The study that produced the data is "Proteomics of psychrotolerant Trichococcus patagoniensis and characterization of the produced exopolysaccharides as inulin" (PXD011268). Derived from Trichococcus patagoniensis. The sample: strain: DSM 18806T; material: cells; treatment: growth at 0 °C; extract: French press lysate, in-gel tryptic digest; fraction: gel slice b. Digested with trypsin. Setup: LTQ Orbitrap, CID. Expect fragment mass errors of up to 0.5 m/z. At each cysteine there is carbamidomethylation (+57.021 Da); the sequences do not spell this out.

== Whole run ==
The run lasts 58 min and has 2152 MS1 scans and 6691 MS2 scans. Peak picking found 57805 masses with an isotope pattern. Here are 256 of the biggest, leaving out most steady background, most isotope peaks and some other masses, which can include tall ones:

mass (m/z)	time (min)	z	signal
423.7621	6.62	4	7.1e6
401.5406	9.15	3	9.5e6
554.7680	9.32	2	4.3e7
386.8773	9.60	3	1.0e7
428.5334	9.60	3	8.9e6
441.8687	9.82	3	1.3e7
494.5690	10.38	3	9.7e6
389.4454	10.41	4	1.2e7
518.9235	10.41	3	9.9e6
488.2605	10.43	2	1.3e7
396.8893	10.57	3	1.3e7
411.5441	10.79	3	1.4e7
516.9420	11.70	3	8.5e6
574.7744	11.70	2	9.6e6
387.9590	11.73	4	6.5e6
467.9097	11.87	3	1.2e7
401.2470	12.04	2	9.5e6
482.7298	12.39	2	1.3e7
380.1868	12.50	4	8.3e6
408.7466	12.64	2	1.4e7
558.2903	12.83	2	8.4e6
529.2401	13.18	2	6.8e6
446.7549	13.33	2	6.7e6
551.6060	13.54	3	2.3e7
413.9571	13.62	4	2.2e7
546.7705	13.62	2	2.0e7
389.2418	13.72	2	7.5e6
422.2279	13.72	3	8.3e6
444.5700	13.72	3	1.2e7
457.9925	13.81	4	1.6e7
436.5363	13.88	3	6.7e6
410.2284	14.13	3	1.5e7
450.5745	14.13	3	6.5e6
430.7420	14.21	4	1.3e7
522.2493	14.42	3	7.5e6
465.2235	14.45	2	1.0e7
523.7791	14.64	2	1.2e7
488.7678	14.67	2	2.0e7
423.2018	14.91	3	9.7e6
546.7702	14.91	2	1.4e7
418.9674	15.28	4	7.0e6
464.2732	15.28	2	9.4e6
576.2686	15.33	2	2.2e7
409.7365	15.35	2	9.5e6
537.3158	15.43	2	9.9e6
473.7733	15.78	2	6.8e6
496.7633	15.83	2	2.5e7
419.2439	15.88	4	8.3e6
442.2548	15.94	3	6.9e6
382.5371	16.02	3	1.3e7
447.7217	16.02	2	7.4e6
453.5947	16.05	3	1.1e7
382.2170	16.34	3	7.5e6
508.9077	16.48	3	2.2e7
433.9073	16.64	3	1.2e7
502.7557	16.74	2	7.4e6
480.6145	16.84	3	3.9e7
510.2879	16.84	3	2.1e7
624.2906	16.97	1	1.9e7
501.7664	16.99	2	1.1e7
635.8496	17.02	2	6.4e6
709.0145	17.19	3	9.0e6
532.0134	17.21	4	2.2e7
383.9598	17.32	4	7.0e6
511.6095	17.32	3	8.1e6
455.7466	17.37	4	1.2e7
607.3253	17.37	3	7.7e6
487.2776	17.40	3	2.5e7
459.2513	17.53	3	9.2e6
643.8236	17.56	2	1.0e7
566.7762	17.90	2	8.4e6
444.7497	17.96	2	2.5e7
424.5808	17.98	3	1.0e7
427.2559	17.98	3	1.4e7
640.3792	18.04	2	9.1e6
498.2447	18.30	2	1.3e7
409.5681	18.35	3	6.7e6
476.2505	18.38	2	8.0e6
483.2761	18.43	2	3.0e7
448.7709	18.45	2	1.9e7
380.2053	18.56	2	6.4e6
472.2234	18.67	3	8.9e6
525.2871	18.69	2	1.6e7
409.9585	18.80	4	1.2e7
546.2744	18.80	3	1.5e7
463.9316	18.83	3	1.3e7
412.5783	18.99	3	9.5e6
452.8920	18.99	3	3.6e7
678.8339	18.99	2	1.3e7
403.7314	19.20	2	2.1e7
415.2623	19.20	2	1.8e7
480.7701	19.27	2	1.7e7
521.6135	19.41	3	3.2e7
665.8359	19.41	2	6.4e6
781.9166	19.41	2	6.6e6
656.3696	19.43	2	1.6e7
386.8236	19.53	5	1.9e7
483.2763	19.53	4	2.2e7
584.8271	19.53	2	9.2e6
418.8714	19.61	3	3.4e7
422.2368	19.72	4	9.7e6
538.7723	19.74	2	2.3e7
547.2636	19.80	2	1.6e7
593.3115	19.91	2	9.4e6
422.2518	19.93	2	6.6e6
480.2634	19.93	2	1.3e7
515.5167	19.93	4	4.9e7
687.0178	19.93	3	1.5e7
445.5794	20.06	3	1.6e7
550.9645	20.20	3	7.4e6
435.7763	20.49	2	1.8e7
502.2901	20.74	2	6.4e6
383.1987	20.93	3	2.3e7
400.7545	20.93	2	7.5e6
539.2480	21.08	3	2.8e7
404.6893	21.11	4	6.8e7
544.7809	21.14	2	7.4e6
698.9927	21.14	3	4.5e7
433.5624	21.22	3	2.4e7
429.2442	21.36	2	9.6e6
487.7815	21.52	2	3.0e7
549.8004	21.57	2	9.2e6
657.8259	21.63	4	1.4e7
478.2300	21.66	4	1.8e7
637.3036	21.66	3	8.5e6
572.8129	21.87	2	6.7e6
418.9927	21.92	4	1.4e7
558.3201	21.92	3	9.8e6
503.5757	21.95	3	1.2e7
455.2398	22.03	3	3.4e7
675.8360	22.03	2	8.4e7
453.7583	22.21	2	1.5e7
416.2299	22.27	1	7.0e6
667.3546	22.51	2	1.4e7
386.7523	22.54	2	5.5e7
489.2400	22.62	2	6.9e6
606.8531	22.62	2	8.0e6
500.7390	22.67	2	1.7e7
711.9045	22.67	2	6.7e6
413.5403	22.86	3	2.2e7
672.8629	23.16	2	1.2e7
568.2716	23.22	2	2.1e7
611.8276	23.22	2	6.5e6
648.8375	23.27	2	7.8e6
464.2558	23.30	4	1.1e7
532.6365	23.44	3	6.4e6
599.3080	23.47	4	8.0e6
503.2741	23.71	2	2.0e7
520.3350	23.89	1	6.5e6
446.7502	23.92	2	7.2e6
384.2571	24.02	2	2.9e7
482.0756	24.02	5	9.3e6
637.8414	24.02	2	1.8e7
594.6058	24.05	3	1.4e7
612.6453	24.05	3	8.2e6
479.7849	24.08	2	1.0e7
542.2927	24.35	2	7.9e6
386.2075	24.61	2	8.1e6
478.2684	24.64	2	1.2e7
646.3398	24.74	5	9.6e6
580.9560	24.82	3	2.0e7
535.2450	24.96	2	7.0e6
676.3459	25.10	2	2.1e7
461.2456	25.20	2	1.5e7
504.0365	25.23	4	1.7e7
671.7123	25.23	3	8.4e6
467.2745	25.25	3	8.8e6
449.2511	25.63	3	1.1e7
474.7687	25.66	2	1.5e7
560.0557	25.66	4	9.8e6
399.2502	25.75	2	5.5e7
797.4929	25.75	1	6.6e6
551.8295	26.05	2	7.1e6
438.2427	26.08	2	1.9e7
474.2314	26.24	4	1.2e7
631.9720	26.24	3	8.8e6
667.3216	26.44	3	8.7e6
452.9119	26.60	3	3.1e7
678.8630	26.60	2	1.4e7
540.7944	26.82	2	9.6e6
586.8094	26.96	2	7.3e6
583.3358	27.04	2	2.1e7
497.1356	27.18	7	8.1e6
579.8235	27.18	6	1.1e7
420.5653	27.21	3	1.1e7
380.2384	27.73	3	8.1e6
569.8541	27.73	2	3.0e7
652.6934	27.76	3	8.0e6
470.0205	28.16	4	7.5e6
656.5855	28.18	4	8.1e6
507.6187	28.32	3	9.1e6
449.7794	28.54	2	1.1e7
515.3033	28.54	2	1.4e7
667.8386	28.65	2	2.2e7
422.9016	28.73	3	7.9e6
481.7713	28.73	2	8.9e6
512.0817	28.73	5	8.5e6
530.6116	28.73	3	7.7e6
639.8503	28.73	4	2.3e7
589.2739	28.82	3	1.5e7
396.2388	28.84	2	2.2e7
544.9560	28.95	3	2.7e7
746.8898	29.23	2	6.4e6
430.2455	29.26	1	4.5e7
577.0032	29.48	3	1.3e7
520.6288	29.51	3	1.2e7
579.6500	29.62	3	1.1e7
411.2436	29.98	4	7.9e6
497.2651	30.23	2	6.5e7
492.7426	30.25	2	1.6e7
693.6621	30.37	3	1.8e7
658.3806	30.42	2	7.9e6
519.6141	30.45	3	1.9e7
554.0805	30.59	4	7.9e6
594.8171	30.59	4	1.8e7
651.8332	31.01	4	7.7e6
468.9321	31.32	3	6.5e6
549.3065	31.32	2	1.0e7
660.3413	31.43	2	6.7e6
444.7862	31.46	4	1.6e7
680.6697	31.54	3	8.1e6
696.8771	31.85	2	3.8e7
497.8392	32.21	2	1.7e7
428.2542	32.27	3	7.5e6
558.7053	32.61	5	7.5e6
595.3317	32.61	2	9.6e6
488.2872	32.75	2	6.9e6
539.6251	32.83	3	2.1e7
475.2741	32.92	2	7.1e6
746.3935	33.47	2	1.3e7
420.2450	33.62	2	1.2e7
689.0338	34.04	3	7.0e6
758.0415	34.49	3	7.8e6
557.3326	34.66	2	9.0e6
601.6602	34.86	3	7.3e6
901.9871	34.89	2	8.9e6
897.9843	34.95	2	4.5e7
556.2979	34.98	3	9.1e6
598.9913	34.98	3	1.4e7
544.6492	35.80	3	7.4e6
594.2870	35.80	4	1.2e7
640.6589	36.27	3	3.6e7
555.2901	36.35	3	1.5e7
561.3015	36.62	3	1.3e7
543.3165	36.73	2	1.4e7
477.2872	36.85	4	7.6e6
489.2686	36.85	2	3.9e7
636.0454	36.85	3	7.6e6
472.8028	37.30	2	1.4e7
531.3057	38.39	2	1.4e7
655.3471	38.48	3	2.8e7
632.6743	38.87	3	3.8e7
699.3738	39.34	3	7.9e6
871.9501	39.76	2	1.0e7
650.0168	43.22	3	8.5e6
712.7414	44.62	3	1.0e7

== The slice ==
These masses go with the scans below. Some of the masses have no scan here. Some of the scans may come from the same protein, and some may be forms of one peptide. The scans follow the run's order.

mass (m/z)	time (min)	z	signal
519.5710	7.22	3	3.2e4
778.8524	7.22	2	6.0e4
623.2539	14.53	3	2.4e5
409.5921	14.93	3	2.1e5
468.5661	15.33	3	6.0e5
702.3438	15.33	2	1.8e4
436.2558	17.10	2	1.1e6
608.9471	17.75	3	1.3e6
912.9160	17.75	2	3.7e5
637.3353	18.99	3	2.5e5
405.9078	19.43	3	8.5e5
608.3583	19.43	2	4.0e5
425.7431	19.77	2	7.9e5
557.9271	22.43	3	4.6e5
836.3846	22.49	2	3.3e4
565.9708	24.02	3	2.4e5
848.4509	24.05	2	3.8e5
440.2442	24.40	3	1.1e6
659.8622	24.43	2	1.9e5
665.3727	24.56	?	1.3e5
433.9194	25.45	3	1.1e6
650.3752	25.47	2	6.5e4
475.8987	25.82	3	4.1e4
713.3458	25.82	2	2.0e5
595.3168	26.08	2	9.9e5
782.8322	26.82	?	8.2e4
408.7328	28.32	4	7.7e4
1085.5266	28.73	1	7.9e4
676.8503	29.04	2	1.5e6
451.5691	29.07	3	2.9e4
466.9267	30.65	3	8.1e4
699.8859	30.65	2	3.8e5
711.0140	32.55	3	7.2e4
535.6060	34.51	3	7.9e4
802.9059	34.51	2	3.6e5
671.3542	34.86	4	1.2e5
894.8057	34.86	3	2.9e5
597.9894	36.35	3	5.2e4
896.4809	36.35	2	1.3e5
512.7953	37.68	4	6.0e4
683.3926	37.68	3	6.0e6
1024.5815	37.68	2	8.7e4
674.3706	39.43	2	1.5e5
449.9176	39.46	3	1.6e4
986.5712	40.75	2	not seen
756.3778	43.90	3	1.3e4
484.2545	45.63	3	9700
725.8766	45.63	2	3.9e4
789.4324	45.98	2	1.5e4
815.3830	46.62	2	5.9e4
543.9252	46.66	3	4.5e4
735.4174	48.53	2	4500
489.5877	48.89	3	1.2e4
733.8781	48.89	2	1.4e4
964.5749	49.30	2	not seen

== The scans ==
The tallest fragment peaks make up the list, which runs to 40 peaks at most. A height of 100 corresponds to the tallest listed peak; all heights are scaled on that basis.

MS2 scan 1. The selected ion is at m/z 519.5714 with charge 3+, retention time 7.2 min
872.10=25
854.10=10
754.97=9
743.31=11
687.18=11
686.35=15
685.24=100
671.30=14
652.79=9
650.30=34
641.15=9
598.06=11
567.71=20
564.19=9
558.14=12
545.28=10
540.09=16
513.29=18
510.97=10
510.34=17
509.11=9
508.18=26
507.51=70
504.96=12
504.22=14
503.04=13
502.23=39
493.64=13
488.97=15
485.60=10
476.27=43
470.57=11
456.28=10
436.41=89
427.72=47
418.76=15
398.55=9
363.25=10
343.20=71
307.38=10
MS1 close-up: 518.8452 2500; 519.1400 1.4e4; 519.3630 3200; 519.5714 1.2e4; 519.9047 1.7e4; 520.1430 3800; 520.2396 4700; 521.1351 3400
Putative peptide: (+42.01)-SQNDQQEPQGQQK [fairly confident, 90%]
Source protein: Endolytic murein transglycosylase (mltG, A0A2T5IR95)
Assigned peaks:
685.24: y6
343.20: y6 2+
650.30: y11 2+
743.31: b6
436.41: b7 2+
485.60: b8 2+
363.25: b6-H2O 2+
427.72: b7-H2O 2+
476.27: b8-H2O 2+
686.35: y6 iso1

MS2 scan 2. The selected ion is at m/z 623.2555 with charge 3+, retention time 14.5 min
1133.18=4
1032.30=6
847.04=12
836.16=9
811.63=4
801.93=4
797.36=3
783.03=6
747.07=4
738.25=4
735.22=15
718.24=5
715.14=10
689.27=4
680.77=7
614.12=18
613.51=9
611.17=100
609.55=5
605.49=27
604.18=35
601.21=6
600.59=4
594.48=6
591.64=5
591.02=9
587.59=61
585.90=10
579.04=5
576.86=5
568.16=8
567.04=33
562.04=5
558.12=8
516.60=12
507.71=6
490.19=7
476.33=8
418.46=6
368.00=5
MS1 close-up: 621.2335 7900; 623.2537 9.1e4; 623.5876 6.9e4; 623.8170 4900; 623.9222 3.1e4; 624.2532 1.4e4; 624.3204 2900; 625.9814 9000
Putative peptide: FHTEAESDDTMNDEAR [confident, 99%]
Source protein: Arginine--tRNA ligase (argS, A0A2T5IM40)
Assigned peaks:
490.19: y4
604.18: y5
735.22: y6
836.16: y7
476.33: y8 2+
715.14: b6
1032.30: b9
516.60: b9 2+
567.04: b10 2+
811.63: b14 2+
847.04: b15 2+
718.24: y6-NH3
507.71: b9-H2O 2+
680.77: b12-H2O 2+
738.25: b13-H2O 2+

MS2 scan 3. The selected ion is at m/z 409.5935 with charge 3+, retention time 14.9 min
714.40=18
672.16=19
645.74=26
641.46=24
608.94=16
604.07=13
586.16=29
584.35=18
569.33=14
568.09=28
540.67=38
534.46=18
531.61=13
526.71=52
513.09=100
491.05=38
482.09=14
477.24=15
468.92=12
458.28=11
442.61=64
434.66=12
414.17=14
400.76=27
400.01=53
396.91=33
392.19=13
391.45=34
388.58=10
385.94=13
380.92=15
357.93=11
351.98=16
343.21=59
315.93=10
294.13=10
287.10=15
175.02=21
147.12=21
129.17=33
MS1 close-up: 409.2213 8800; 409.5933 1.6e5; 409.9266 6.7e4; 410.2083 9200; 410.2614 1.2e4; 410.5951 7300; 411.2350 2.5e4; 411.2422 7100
Putative peptide: not identified

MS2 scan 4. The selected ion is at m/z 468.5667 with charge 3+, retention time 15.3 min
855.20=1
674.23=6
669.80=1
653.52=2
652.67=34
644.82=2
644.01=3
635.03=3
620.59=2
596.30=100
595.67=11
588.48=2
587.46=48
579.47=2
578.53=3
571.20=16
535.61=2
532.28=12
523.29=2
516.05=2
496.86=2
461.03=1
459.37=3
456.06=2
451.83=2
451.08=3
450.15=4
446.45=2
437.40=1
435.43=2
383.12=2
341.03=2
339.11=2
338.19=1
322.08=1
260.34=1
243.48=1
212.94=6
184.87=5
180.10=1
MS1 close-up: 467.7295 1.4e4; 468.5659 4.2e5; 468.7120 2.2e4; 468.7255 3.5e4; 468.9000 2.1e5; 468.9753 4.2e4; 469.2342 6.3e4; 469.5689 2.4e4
Putative peptide: VLQAHSEEESFK [confident, 99%]
Source protein: Glycine--tRNA ligase beta subunit (glyS, A0A2T5IKB5)
Assigned peaks:
496.86: y8 2+
596.30: y10 2+
652.67: y11 2+
523.29: y9-H2O 2+
587.46: y10-H2O 2+
644.01: y11-H2O 2+
532.28: y9 2+ or b5-NH3

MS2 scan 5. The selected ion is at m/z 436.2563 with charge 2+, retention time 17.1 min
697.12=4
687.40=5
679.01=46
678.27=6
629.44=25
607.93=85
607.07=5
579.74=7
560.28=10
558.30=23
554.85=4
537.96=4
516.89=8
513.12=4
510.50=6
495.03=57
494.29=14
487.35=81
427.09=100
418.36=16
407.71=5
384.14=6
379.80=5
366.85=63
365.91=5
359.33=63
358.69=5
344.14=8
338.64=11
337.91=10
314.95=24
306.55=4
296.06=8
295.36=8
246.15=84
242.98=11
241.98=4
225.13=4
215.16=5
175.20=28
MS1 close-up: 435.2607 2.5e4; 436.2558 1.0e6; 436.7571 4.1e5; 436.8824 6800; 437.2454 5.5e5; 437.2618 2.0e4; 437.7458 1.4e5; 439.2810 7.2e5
Putative peptide: ELAAQIAR [confident, 99%]
Source protein: V-type ATP synthase beta chain (atpB, A0A2T5IRH0)
Assigned peaks:
175.20: y1
246.15: y2
359.33: y3
487.35: y4
558.30: y5
629.44: y6
225.13: b2-H2O
215.16: a2
427.09: prec-H2O 2+

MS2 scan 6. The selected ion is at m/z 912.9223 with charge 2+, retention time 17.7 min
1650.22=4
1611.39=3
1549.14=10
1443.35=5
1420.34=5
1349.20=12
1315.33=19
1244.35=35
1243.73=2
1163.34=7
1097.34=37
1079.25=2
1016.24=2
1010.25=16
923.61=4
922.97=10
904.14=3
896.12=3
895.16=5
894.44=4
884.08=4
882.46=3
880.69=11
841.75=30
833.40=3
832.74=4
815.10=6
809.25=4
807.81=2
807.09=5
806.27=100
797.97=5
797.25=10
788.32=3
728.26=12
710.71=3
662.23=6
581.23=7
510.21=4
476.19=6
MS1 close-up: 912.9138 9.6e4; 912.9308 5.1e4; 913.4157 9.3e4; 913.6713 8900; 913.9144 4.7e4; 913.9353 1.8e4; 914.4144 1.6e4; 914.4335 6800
Putative peptide: AAAPAQAFSSNM(+15.99)GEAETR [confident, 99%]
Source protein: Dihydrolipoamide acetyltransferase component of pyruvate dehydrogenase complex (C8U37_101219, A0A2T5IRD0)
Assigned peaks:
476.19: y4
662.23: y6
809.25: y7
922.97: y8
1010.25: y9
1097.34: y10
1244.35: y11
1315.33: y12
1443.35: y13
1611.39: y15
806.27: y15 2+
841.75: y16 2+
510.21: b6
581.23: b7
728.26: b8
815.10: b9
1016.24: b11
1163.34: b12
1349.20: b14
1420.34: b15
1079.25: y10-H2O
832.74: y16-H2O 2+
797.25: b9-H2O
884.08: b10-H2O

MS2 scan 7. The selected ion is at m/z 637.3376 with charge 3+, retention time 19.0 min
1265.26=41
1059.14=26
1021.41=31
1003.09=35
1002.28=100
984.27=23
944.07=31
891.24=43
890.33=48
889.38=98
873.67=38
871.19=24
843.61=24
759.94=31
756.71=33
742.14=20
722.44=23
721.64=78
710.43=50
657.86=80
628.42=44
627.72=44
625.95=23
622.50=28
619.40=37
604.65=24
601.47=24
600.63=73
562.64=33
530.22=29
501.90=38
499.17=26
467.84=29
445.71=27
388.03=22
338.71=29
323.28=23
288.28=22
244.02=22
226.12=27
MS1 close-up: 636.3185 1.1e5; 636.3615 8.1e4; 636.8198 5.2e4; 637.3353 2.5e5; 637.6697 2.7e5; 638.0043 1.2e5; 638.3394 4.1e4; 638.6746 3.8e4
Putative peptide: (-17.03)-QINEKNPTLEDKEAVAK [confident, 99%]
Source protein: Arginine--tRNA ligase (argS, A0A2T5IM40)
Assigned peaks:
388.03: y4
323.28: y6 2+
759.94: y7
889.38: y8
1002.28: y9
501.90: y9 2+
600.63: y11 2+
657.86: y12 2+
721.64: y13 2+
843.61: y15 2+
562.64: y15 3+
338.71: b3
467.84: b4
1021.41: b9
1265.26: b11
499.17: y5-H2O
742.14: y7-H2O
871.19: y8-H2O
984.27: y9-H2O
445.71: b8-H2O 2+ or y8 2+
890.33: y8 iso1
1003.09: y9 iso1

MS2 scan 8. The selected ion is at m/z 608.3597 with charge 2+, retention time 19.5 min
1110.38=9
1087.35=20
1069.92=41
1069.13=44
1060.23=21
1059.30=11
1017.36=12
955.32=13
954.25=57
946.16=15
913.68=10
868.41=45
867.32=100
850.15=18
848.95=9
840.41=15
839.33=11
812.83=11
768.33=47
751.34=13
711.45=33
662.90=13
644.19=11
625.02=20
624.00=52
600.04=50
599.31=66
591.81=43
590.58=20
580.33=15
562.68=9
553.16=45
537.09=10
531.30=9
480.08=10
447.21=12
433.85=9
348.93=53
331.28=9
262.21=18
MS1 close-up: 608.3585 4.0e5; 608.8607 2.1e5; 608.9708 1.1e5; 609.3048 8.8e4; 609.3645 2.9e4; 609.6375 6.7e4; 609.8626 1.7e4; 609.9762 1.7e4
Putative peptide: RLAVIASGVSDK [confident, 99%]
Source protein: Glycine--tRNA ligase beta subunit (glyS, A0A2T5IKB5)
Assigned peaks:
348.93: y3
591.81: y6
662.90: y7
946.16: y10
1059.30: y11
553.16: b5
624.00: b6
711.45: b7
768.33: b8
867.32: b9
954.25: b10
1069.13: b11
751.34: b8-NH3
850.15: b9-NH3
839.33: a9
599.31: prec-H2O 2+
600.04: prec-NH3 2+
625.02: b6 iso1
868.41: b9 iso1
955.32: b10 iso1

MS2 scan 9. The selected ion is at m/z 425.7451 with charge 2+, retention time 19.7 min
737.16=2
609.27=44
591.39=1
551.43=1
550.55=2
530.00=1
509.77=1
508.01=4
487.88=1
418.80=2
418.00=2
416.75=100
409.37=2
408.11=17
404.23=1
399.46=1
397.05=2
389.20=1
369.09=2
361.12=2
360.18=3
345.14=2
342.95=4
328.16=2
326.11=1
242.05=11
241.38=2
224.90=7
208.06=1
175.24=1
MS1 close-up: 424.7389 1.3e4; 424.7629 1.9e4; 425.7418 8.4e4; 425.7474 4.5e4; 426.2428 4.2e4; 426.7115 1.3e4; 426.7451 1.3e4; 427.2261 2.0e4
Putative peptide: LQTYGIR [confident, 99%]
Source protein: Glycine--tRNA ligase beta subunit (glyS, A0A2T5IKB5)
Assigned peaks:
508.01: y4
609.27: y5
369.09: y6 2+
242.05: b2
342.95: b3
360.18: y6-H2O 2+
224.90: b2-NH3
416.75: prec-H2O 2+

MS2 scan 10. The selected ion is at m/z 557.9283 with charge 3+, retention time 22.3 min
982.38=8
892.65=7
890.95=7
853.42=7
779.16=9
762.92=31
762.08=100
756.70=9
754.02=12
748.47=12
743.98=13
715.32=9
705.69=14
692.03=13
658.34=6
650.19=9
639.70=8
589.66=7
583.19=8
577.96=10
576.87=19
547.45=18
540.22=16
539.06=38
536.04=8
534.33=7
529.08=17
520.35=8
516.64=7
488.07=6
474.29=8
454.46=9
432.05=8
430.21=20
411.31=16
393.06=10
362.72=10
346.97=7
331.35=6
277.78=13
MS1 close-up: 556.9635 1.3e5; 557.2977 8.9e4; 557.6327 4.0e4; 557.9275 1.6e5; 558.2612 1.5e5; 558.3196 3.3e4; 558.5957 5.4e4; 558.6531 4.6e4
Putative peptide: IKSDM(+15.99)IDEFM(+15.99)PKGE [fairly confident, 90%]
Source protein: V-type ATP synthase beta chain (atpB, A0A2T5IRH0)
Assigned peaks:
430.21: y4
362.72: y6 2+
853.42: y7
520.35: y13 3+
539.06: b9-H2O 2+
754.02: b13-H2O 2+

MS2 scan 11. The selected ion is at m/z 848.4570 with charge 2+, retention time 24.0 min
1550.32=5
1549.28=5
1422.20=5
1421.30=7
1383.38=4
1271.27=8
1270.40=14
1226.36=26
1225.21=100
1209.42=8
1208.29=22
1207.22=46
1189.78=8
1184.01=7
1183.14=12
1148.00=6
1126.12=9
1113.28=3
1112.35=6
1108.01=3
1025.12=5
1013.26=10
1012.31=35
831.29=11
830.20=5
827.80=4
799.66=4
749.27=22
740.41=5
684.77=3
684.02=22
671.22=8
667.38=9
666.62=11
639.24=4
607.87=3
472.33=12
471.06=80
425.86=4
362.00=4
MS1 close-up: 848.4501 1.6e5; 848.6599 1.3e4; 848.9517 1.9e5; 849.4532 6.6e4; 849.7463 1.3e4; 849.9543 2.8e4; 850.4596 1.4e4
Putative peptide: VVNISGNPDESIPVQK [confident, 99%]
Source protein: Glycine--tRNA ligase beta subunit (glyS, A0A2T5IKB5)
Assigned peaks:
471.06: y4
671.22: y6
1012.31: y9
1126.12: y10
1183.14: y11
1270.40: y12
1383.38: y13
749.27: y14 2+
425.86: b4
684.02: b7
1025.12: b10
1112.35: b11
1225.21: b12
1421.30: b14
740.41: y14-H2O 2+
1207.22: b12-H2O
1013.26: y9 iso1
1113.28: b11 iso1
1184.01: y11 iso1
1208.29: b12-H2O iso1
1226.36: b12 iso1
1271.27: y12 iso1
1422.20: b14 iso1

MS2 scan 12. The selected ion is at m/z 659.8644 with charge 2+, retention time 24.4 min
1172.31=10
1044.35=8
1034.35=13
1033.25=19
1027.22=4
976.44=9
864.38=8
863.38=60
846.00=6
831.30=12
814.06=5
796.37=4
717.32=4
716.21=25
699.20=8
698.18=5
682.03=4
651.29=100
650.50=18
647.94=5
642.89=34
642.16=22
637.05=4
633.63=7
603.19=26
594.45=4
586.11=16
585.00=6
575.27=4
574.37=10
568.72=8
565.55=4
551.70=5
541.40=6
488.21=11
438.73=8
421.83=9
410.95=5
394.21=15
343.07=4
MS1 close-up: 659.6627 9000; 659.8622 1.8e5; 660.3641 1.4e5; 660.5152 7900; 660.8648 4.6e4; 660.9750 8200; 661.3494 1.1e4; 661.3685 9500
Putative peptide: NGNGLFIDNVKK [confident, 99%]
Source protein: Glycine--tRNA ligase beta subunit (glyS, A0A2T5IKB5)
Assigned peaks:
488.21: y4
863.38: y7
976.44: y8
574.37: y10 2+
343.07: b4
831.30: b8
1044.35: b10
586.11: b6-NH3
699.20: b7-NH3
603.19: y5 or b6
716.21: b7 or y6
650.50: prec-H2O 2+
864.38: y7 iso1

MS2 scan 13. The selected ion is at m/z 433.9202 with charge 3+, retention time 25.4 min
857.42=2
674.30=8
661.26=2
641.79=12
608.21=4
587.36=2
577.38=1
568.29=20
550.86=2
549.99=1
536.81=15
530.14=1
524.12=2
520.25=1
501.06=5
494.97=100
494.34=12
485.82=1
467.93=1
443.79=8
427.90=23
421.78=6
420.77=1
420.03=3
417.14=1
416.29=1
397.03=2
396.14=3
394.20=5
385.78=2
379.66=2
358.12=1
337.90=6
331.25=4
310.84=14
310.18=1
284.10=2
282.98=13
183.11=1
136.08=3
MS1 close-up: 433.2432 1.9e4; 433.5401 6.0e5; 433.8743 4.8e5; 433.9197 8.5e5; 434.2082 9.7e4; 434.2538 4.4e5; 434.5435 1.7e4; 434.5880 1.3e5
Putative peptide: QVADVISGLNRK [confident, 99%]
Source protein: NADPH-dependent 2,4-dienoyl-CoA reductase/sulfur reductase-like enzyme (C8U37_10398, A0A2T5IPG5)
Assigned peaks:
587.36: y5
674.30: y6
337.90: y6 2+
394.20: y7 2+
443.79: y8 2+
536.81: y10 2+
396.14: b4-H2O
568.29: b11-H2O 2+
427.90: prec-H2O 3+

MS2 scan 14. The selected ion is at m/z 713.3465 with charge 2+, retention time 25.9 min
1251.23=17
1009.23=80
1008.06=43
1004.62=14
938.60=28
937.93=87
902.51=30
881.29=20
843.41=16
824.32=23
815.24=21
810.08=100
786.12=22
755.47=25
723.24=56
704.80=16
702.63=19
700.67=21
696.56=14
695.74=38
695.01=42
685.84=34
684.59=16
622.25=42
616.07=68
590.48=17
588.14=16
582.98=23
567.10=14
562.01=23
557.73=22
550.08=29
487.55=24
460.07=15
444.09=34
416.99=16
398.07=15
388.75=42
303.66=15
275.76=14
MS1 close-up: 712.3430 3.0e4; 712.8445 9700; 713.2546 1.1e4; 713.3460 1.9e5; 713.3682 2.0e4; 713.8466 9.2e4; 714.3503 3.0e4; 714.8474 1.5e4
Putative peptide: VFGLAGASTGM(+15.99)NER [confident, 99%]
Source protein: NADPH-dependent 2,4-dienoyl-CoA reductase/sulfur reductase-like enzyme (C8U37_10398, A0A2T5IPG5)
Assigned peaks:
622.25: y5
723.24: y6
810.08: y7
881.29: y8
937.93: y9
1009.23: y10
590.48: y12 2+
416.99: b4
616.07: b7
1008.06: b11
1251.23: b13
786.12: b9-H2O
460.07: a5
588.14: a7

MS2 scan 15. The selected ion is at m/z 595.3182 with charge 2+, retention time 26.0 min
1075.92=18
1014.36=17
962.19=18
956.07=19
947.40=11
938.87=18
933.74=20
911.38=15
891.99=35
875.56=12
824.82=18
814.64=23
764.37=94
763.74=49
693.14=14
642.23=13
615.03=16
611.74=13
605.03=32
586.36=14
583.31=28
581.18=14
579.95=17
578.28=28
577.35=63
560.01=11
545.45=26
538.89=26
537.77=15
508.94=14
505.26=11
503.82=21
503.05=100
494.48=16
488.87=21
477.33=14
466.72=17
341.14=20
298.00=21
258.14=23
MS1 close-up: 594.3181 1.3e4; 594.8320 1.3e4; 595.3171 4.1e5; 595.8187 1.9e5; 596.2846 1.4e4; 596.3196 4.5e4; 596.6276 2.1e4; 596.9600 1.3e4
Putative peptide: IALQADGTWSK [confident, 99%]
Source protein: Glycine--tRNA ligase beta subunit (glyS, A0A2T5IKB5)
Assigned peaks:
693.14: y6
764.37: y7
891.99: y8
503.05: y9 2+
538.89: y10 2+
298.00: b3
560.01: y5-H2O
586.36: prec-H2O 2+

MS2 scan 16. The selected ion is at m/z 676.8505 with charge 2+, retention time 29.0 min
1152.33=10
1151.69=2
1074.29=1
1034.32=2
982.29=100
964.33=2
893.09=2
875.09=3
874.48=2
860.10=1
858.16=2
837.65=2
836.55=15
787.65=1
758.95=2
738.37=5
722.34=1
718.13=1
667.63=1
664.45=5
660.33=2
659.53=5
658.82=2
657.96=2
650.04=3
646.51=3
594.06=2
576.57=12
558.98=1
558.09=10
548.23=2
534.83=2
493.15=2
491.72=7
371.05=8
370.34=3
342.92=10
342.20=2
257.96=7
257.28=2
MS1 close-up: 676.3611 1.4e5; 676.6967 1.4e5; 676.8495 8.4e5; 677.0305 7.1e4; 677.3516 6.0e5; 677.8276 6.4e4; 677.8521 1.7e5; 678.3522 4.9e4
Putative peptide: SLGLPYQTTMNK [confident, 99%]
Source protein: Amino acid ABC transporter substrate-binding protein (PAAT family) /amino acid ABC transporter membrane protein (PAAT family) (C8U37_12315, A0A2T5IBW2)
Assigned peaks:
594.06: y5
982.29: y8
491.72: y8 2+
548.23: y9 2+
1152.33: y10
576.57: y10 2+
257.96: b3
371.05: b4
342.92: a4

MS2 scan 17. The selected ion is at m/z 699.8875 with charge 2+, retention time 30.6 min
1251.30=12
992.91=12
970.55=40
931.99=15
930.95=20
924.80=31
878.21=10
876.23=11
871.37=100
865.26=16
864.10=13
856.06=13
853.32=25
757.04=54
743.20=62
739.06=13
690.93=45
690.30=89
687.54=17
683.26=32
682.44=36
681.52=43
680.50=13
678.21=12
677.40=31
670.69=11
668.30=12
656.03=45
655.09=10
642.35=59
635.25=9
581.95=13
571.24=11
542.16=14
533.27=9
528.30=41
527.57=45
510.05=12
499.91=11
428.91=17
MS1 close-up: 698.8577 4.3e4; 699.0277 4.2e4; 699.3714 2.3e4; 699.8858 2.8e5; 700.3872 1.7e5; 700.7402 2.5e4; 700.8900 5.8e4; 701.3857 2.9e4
Putative peptide: SDLLVQTPEQLR [fairly confident, 90%]
Source protein: NADPH-dependent 2,4-dienoyl-CoA reductase/sulfur reductase-like enzyme (C8U37_10398, A0A2T5IPG5)
Assigned peaks:
642.35: y5
743.20: y6
871.37: y7
970.55: y8
542.16: y9 2+
428.91: b4
528.30: b5
757.04: b7
853.32: y7-H2O
510.05: b5-H2O
656.03: b6 or y11 2+
690.93: prec-H2O 2+

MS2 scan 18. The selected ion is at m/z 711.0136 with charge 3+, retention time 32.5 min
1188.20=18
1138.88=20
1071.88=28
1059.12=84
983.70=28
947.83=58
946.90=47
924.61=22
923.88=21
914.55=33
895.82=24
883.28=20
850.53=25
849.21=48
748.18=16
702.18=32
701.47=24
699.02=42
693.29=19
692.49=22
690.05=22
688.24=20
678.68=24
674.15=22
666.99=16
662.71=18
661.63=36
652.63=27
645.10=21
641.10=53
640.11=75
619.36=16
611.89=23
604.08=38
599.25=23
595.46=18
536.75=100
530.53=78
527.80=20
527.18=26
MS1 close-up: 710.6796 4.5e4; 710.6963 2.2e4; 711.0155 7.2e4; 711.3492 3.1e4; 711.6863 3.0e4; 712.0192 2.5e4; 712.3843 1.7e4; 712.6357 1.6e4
Putative peptide: unassigned

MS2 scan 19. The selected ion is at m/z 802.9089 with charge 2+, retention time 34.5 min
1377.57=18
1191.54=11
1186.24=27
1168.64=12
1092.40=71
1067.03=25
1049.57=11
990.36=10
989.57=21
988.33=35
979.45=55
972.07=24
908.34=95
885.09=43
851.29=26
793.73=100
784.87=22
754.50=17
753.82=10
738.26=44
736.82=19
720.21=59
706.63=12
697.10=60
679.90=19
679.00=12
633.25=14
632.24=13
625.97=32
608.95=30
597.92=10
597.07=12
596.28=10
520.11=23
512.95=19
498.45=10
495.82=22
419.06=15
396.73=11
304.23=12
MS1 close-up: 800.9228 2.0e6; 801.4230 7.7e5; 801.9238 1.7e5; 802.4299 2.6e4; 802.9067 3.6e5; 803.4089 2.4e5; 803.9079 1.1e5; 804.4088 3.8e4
Putative peptide: QVDAVIAGMSITDER [confident, 99%]
Source protein: Amino acid ABC transporter substrate-binding protein (PAAT family) /amino acid ABC transporter membrane protein (PAAT family) (C8U37_12315, A0A2T5IBW2)
Assigned peaks:
304.23: y2
419.06: y3
520.11: y4
633.25: y5
720.21: y6
851.29: y7
908.34: y8
979.45: y9
1092.40: y10
1191.54: y11
596.28: y11 2+
1377.57: y13
512.95: b5
625.97: b6
697.10: b7
754.50: b8
885.09: b9
1186.24: b12
793.73: prec-H2O 2+

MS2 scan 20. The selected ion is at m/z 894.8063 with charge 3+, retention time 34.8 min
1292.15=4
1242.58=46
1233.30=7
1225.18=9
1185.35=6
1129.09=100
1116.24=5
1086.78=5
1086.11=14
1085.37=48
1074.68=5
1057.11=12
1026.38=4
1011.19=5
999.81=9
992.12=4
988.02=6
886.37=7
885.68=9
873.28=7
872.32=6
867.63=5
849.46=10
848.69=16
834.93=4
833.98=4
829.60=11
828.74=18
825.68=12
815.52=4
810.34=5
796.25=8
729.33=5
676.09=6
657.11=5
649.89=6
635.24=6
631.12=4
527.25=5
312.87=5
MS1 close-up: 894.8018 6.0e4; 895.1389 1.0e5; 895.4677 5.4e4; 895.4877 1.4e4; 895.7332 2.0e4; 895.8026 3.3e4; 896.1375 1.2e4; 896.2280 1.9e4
Putative peptide: VVNISGNPDESIPVQKDLLETASEK [fairly confident, 90%]
Source protein: Glycine--tRNA ligase beta subunit (glyS, A0A2T5IKB5)
Assigned peaks:
729.33: y13 2+
999.81: y18 2+
1057.11: y19 2+
1085.37: y20 2+
1129.09: y21 2+
1242.58: y23 2+
1292.15: y24 2+
1074.68: b20 2+
1116.24: b21-H2O 2+

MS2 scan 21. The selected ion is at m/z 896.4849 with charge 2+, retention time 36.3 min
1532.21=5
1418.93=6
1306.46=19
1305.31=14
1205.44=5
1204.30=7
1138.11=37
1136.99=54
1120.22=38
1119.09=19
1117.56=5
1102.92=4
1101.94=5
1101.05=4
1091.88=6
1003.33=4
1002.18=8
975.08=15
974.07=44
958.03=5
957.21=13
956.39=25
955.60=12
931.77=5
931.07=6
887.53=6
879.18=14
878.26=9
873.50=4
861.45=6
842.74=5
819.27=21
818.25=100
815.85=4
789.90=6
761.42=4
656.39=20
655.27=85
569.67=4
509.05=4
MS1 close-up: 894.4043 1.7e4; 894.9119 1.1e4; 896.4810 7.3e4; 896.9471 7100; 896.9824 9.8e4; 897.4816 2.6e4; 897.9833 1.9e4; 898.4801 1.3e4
Putative peptide: TANSLTSDAIYPGQILK [confident, 99%]
Source protein: Peptidoglycan hydrolase (C8U37_109147, A0A2T5IKN3)
Assigned peaks:
655.27: y6
818.25: y7
931.07: y8
1002.18: y9
1204.30: y11
1305.31: y12
789.90: b8
974.07: b10
1119.09: b11-H2O
1120.22: b11-NH3
656.39: y6 iso1
819.27: y7 iso1
975.08: b10 iso1
1003.33: y9 iso1
1205.44: y11 iso1

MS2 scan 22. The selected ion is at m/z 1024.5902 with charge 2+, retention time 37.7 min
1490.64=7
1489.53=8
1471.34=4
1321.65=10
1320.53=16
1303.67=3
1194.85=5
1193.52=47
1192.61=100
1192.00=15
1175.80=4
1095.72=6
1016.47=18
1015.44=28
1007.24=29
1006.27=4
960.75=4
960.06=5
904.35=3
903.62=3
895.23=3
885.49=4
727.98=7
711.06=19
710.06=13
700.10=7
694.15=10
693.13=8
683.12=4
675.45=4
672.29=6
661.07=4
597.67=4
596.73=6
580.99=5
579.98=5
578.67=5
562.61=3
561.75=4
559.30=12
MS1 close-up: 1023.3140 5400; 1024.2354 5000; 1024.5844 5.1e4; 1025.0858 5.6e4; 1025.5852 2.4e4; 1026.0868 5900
Putative peptide: ELNNSGIKPPINVLPSLSR [confident, 99%]
Source protein: V-type ATP synthase beta chain (atpB, A0A2T5IRH0)
Assigned peaks:
559.30: y5
672.29: y6
885.49: y8
1192.61: y11
596.73: y11 2+
1320.53: y12
903.62: y17 2+
960.06: y18 2+
1489.53: b14
1303.67: y12-NH3
710.06: b7-H2O
711.06: b7-NH3
700.10: a7
1015.44: prec-H2O 2+
1193.52: y11 iso1
1321.65: y12 iso1

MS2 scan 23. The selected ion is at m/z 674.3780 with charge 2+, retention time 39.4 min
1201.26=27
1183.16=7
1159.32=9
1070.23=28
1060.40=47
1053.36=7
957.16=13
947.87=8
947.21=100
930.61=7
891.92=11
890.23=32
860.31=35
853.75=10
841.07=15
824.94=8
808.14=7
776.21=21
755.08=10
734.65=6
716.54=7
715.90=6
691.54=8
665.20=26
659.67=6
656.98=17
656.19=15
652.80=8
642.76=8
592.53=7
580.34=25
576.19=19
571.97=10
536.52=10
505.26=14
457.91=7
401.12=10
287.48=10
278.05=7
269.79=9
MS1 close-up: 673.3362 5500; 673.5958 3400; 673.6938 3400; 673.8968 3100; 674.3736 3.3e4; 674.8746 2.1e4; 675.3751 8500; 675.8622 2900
Putative peptide: STVIGNSLANIMK [confident, 99%]
Source protein: Arginine--tRNA ligase (argS, A0A2T5IM40)
Assigned peaks:
278.05: y2
505.26: y4
576.19: y5
776.21: y7
890.23: y8
947.21: y9
1060.40: y10
1159.32: y11
580.34: y11 2+
401.12: b4
457.91: b5
571.97: b6
957.16: b10
1070.23: b11
1201.26: b12
269.79: b3-H2O
755.08: b8-NH3
1053.36: b11-NH3
665.20: prec-H2O 2+

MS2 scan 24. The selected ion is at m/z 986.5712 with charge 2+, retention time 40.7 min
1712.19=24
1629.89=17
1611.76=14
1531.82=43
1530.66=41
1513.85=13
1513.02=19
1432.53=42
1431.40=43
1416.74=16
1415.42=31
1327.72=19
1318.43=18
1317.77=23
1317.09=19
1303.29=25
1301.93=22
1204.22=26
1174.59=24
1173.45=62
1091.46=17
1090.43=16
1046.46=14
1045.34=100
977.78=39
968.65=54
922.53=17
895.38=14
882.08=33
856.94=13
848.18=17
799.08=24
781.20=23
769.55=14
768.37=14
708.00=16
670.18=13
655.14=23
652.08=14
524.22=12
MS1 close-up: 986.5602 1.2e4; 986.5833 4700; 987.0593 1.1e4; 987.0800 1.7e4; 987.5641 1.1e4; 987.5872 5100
Putative peptide: GATIVDLEKYNLNPALIK [confident, 99%]
Source protein: Arginine--tRNA ligase (argS, A0A2T5IM40)
Assigned peaks:
655.14: y6
768.37: y7
882.08: y8
1045.34: y9
1173.45: y10
1415.42: y12
1530.66: y13
922.53: y16 2+
670.18: b7
799.08: b8
1090.43: b10
1204.22: b11
1431.40: b13
856.94: b16 2+
1611.76: y14-H2O
652.08: b7-H2O
781.20: b8-H2O
1046.46: y9 iso1
1174.59: y10 iso1
1432.53: b13 iso1
1531.82: y13 iso1

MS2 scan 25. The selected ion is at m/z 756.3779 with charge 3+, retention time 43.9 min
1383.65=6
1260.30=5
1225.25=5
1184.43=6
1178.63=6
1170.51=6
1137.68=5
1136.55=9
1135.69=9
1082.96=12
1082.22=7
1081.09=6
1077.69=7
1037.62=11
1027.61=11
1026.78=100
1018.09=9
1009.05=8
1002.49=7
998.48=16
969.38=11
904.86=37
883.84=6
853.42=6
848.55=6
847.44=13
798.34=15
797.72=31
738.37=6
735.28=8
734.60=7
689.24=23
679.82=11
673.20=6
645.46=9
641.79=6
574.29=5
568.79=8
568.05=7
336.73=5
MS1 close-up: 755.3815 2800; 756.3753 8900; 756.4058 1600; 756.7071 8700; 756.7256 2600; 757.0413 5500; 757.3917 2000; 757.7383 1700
Putative peptide: LTDEDVSLDTVAAYLDRNEK [fairly confident, 90%]
Source protein: ATP-dependent Lhr-like helicase (C8U37_1194, A0A2T5IDR5)
Assigned peaks:
1178.63: y10
797.72: y14 2+
847.44: y15 2+
904.86: y16 2+
969.38: y17 2+
1026.78: y18 2+
1077.69: y19 2+
574.29: b5
673.20: b6
1018.09: y18-H2O 2+
1170.51: b11-H2O
738.37: b14-H2O 2+
689.24: y12-H2O 2+ or y12-NH3 2+

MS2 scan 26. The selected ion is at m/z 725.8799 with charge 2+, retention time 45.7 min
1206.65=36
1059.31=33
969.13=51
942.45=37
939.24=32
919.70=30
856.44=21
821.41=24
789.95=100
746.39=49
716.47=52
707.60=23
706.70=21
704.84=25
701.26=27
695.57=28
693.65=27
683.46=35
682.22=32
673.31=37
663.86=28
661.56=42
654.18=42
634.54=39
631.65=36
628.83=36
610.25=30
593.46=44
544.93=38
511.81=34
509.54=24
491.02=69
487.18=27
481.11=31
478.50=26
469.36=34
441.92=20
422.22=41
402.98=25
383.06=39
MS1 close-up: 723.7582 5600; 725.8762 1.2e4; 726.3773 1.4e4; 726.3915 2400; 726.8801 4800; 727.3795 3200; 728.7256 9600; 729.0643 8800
Putative peptide: YDIVEAVLQSGEK [fairly confident, 85%]
Source protein: Glycine--tRNA ligase beta subunit (glyS, A0A2T5IKB5)
Assigned peaks:
1059.31: y10
491.02: b4
402.98: y4-NH3
716.47: prec-H2O 2+

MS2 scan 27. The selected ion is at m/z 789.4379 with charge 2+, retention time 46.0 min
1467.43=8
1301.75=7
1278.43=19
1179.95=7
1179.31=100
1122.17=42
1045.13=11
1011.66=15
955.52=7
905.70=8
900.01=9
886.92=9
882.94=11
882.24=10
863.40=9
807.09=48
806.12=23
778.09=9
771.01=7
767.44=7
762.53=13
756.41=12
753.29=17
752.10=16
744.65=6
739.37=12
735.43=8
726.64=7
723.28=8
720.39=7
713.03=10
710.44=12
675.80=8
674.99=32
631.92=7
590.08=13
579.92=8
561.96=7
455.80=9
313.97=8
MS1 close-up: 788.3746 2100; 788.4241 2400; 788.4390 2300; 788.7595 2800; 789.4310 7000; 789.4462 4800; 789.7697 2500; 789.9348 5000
Putative peptide: VEAVGPYVNLFLEK [fairly confident, 90%]
Source protein: Arginine--tRNA ligase (argS, A0A2T5IM40)
Assigned peaks:
1122.17: y9
561.96: y9 2+
1179.31: y10
590.08: y10 2+
1278.43: y11
674.99: y12 2+
455.80: b5
631.92: y5-NH3

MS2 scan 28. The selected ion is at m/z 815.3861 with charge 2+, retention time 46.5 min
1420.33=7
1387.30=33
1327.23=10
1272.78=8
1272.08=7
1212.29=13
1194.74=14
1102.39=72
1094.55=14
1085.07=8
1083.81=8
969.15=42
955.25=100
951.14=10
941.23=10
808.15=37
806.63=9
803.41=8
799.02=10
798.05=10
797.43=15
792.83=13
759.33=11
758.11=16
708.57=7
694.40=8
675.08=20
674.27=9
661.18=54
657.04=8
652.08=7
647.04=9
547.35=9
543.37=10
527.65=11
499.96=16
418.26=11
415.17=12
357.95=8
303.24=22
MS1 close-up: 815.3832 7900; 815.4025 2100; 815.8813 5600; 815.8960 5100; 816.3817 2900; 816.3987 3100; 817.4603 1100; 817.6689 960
Putative peptide: LEDGLFFFNEDQR [confident, 99%]
Source protein: Glycine--tRNA ligase beta subunit (glyS, A0A2T5IKB5)
Assigned peaks:
303.24: y2
418.26: y3
547.35: y4
661.18: y5
808.15: y6
955.25: y7
1102.39: y8
1387.30: y11
694.40: y11 2+
357.95: b3
415.17: b4
675.08: b6
969.15: b8
1212.29: b10
1327.23: b11
657.04: b6-H2O
951.14: b8-H2O
499.96: a5
941.23: a8

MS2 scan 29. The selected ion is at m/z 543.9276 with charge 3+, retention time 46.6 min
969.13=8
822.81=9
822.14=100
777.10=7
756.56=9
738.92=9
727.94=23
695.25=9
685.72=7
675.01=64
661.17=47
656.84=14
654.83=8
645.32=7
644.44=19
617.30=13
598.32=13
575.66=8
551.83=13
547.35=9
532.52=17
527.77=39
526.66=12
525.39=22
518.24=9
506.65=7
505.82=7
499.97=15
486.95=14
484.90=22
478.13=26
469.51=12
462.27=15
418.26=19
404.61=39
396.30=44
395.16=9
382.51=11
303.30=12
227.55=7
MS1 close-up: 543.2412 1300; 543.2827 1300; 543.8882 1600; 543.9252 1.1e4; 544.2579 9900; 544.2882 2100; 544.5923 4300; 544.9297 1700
Same neutral mass as scan 28, in a different charge state and at about the same time. The peaks in common include that scan's b6, b8, y3 and y5.
Putative peptide: LEDGLFFFNEDQR [confident, 99%]
Source protein: Glycine--tRNA ligase beta subunit (glyS, A0A2T5IKB5)
Assigned peaks:
418.26: y3
661.17: y5
404.61: y6 2+
478.13: y7 2+
551.83: y8 2+
675.01: b6
822.14: b7
969.13: b8
484.90: b8 2+

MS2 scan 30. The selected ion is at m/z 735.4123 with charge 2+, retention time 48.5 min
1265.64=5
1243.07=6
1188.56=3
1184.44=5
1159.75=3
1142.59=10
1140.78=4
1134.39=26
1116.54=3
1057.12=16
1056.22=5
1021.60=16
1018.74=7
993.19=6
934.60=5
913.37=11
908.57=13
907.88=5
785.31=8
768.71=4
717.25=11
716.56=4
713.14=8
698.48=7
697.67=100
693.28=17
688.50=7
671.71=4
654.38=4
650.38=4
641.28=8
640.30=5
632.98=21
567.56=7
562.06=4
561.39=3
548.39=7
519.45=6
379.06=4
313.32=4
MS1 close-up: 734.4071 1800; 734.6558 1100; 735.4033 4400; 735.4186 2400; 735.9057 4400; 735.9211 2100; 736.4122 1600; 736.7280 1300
Putative peptide: RLLADPELLLMEG [fairly confident, 90%]
Source protein: Dihydrolipoamide acetyltransferase component of pyruvate dehydrogenase complex (C8U37_101219, A0A2T5IRD0)
Assigned peaks:
562.06: y5
908.57: b8
1021.60: b9
1134.39: b10
1265.64: b11
697.67: b12 2+
1116.54: b10-H2O

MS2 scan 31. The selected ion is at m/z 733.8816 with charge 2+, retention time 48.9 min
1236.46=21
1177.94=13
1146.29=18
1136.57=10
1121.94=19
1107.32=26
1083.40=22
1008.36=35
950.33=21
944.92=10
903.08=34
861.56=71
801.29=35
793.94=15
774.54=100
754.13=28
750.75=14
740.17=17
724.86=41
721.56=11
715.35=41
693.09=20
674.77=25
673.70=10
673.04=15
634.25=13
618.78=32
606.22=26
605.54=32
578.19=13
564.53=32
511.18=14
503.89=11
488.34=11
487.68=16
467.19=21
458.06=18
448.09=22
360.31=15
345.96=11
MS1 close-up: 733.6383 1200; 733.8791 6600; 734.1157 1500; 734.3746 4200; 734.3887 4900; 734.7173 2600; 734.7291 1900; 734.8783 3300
Putative peptide: MVDLFSPIGFGQR [confident, 99%]
Source protein: Transcription termination factor Rho (rho, A0A2T5IF47)
Assigned peaks:
360.31: y3
774.54: y7
861.56: y8
1008.36: y9
1236.46: y11
618.78: y11 2+
345.96: b3
606.22: b5
693.09: b6
1107.32: b10
578.19: a5
724.86: prec-H2O 2+

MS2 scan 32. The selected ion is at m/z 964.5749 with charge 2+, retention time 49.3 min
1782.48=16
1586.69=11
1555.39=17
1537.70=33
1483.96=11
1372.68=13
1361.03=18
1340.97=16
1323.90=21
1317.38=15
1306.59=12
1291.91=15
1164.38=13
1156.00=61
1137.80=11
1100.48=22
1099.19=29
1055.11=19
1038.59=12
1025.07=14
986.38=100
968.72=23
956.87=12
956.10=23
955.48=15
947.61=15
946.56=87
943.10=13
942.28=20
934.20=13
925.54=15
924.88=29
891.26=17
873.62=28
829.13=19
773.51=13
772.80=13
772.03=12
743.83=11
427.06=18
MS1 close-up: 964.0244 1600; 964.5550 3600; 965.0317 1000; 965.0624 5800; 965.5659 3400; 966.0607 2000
Putative peptide: LNNLTSDAILTGQTLLLK [fairly confident, 90%]
Source protein: Peptidoglycan hydrolase (C8U37_109147, A0A2T5IKN3)
Assigned peaks:
772.03: y7
986.38: y9
1372.68: y13
1586.69: y15
829.13: b8
942.28: b9
1055.11: b10
1555.39: b15
1537.70: b15-H2O
427.06: a4
955.48: prec-H2O 2+
943.10: b9 iso1

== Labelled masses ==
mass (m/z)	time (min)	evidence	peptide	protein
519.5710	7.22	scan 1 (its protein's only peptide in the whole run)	(+42.01)-SQNDQQEPQGQQK	mltG (rests on one peptide)
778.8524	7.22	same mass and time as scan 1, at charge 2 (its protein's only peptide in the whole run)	(+42.01)-SQNDQQEPQGQQK	mltG (rests on one peptide)
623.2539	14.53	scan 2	FHTEAESDDTMNDEAR	argS
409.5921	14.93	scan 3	unknown	-
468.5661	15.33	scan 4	VLQAHSEEESFK	glyS
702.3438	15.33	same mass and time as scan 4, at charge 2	VLQAHSEEESFK	glyS
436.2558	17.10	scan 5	ELAAQIAR	atpB
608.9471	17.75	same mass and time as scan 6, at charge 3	AAAPAQAFSSNM(+15.99)GEAETR	Dihydrolipoamide acetyltransferase component of pyruvate dehydrogenase complex (A0A2T5IRD0)
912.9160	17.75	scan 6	AAAPAQAFSSNM(+15.99)GEAETR	Dihydrolipoamide acetyltransferase component of pyruvate dehydrogenase complex (A0A2T5IRD0)
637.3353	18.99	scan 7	(-17.03)-QINEKNPTLEDKEAVAK	argS
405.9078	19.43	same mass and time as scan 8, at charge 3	RLAVIASGVSDK	glyS
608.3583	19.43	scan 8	RLAVIASGVSDK	glyS
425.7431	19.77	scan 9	LQTYGIR	glyS
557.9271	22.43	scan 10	IKSDM(+15.99)IDEFM(+15.99)PKGE	atpB
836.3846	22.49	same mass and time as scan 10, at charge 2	IKSDM(+15.99)IDEFM(+15.99)PKGE	atpB
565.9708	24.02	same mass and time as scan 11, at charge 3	VVNISGNPDESIPVQK	glyS
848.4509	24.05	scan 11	VVNISGNPDESIPVQK	glyS
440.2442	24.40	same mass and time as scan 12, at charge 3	NGNGLFIDNVKK	glyS
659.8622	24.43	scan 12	NGNGLFIDNVKK	glyS
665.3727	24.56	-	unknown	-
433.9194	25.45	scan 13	QVADVISGLNRK	NADPH-dependent 2,4-dienoyl-CoA reductase/sulfur reductase-like enzyme (A0A2T5IPG5)
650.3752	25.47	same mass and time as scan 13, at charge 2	QVADVISGLNRK	NADPH-dependent 2,4-dienoyl-CoA reductase/sulfur reductase-like enzyme (A0A2T5IPG5)
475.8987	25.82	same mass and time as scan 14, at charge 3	VFGLAGASTGM(+15.99)NER	NADPH-dependent 2,4-dienoyl-CoA reductase/sulfur reductase-like enzyme (A0A2T5IPG5)
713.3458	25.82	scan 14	VFGLAGASTGM(+15.99)NER	NADPH-dependent 2,4-dienoyl-CoA reductase/sulfur reductase-like enzyme (A0A2T5IPG5)
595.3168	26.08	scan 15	IALQADGTWSK	glyS
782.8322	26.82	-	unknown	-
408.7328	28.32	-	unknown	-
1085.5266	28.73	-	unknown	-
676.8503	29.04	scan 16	SLGLPYQTTMNK	Amino acid ABC transporter substrate-binding protein (PAAT family) /amino acid ABC transporter membrane protein (PAAT family) (A0A2T5IBW2)
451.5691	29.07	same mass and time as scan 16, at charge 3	SLGLPYQTTMNK	Amino acid ABC transporter substrate-binding protein (PAAT family) /amino acid ABC transporter membrane protein (PAAT family) (A0A2T5IBW2)
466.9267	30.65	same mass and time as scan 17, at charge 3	SDLLVQTPEQLR	NADPH-dependent 2,4-dienoyl-CoA reductase/sulfur reductase-like enzyme (A0A2T5IPG5)
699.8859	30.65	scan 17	SDLLVQTPEQLR	NADPH-dependent 2,4-dienoyl-CoA reductase/sulfur reductase-like enzyme (A0A2T5IPG5)
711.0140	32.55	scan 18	unknown	-
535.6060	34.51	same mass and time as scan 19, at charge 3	QVDAVIAGMSITDER	Amino acid ABC transporter substrate-binding protein (PAAT family) /amino acid ABC transporter membrane protein (PAAT family) (A0A2T5IBW2)
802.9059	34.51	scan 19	QVDAVIAGMSITDER	Amino acid ABC transporter substrate-binding protein (PAAT family) /amino acid ABC transporter membrane protein (PAAT family) (A0A2T5IBW2)
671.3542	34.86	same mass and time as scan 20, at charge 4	VVNISGNPDESIPVQKDLLETASEK	glyS
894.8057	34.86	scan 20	VVNISGNPDESIPVQKDLLETASEK	glyS
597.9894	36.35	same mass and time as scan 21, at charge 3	TANSLTSDAIYPGQILK	Peptidoglycan hydrolase (A0A2T5IKN3)
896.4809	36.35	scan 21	TANSLTSDAIYPGQILK	Peptidoglycan hydrolase (A0A2T5IKN3)
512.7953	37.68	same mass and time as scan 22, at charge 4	ELNNSGIKPPINVLPSLSR	atpB
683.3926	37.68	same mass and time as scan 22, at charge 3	ELNNSGIKPPINVLPSLSR	atpB
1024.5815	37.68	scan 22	ELNNSGIKPPINVLPSLSR	atpB
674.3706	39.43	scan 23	STVIGNSLANIMK	argS
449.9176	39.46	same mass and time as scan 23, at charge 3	STVIGNSLANIMK	argS
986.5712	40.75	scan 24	GATIVDLEKYNLNPALIK	argS
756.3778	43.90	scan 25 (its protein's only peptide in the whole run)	LTDEDVSLDTVAAYLDRNEK	ATP-dependent Lhr-like helicase (A0A2T5IDR5) (rests on one peptide)
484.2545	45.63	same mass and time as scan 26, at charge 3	YDIVEAVLQSGEK	glyS
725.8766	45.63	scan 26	YDIVEAVLQSGEK	glyS
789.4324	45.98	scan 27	VEAVGPYVNLFLEK	argS
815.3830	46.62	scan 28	LEDGLFFFNEDQR	glyS
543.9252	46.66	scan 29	LEDGLFFFNEDQR	glyS
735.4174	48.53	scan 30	RLLADPELLLMEG	Dihydrolipoamide acetyltransferase component of pyruvate dehydrogenase complex (A0A2T5IRD0)
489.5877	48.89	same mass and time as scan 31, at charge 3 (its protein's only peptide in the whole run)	MVDLFSPIGFGQR	rho (rests on one peptide)
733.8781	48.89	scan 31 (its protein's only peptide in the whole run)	MVDLFSPIGFGQR	rho (rests on one peptide)
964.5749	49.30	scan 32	LNNLTSDAILTGQTLLLK	Peptidoglycan hydrolase (A0A2T5IKN3)

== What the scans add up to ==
- Scans 2, 7, 23, 24 and 27: 5 peptides of Arginine--tRNA ligase (argS, A0A2T5IM40). These scans cover residues 73-86, 135-147, 197-212, 282-299 and 396-412 of its 565 residues.
- Scans 4, 8, 9, 11, 12, 15, 20, 26, 28 and 29: 9 peptides of Glycine--tRNA ligase beta subunit (glyS, A0A2T5IKB5). These scans cover residues 52-63, 78-88, 302-313, 323-335, 538-557, 568-579 and 588-612 of its 687 residues.
- Scans 5, 10 and 22: 3 peptides of V-type ATP synthase beta chain (atpB, A0A2T5IRH0). These scans cover residues 159-166, 332-350 and 445-458 of its 458 residues.
- Scans 6 and 30: 2 peptides of Dihydrolipoamide acetyltransferase component of pyruvate dehydrogenase complex (C8U37_101219, A0A2T5IRD0). These scans cover residues 301-318 and 535-547 of its 547 residues.
- Scans 13, 14 and 17: 3 peptides of NADPH-dependent 2,4-dienoyl-CoA reductase/sulfur reductase-like enzyme (C8U37_10398, A0A2T5IPG5). These scans cover residues 57-68, 308-319 and 331-344 of its 551 residues.
- Scans 16 and 19: 2 peptides of Amino acid ABC transporter substrate-binding protein (PAAT family) /amino acid ABC transporter membrane protein (PAAT family) (C8U37_12315, A0A2T5IBW2). These scans cover residues 331-345 and 624-635 of its 717 residues.
- Scans 21 and 32: 2 peptides of Peptidoglycan hydrolase (C8U37_109147, A0A2T5IKN3). These scans cover residues 467-483 and 681-698 of its 1036 residues.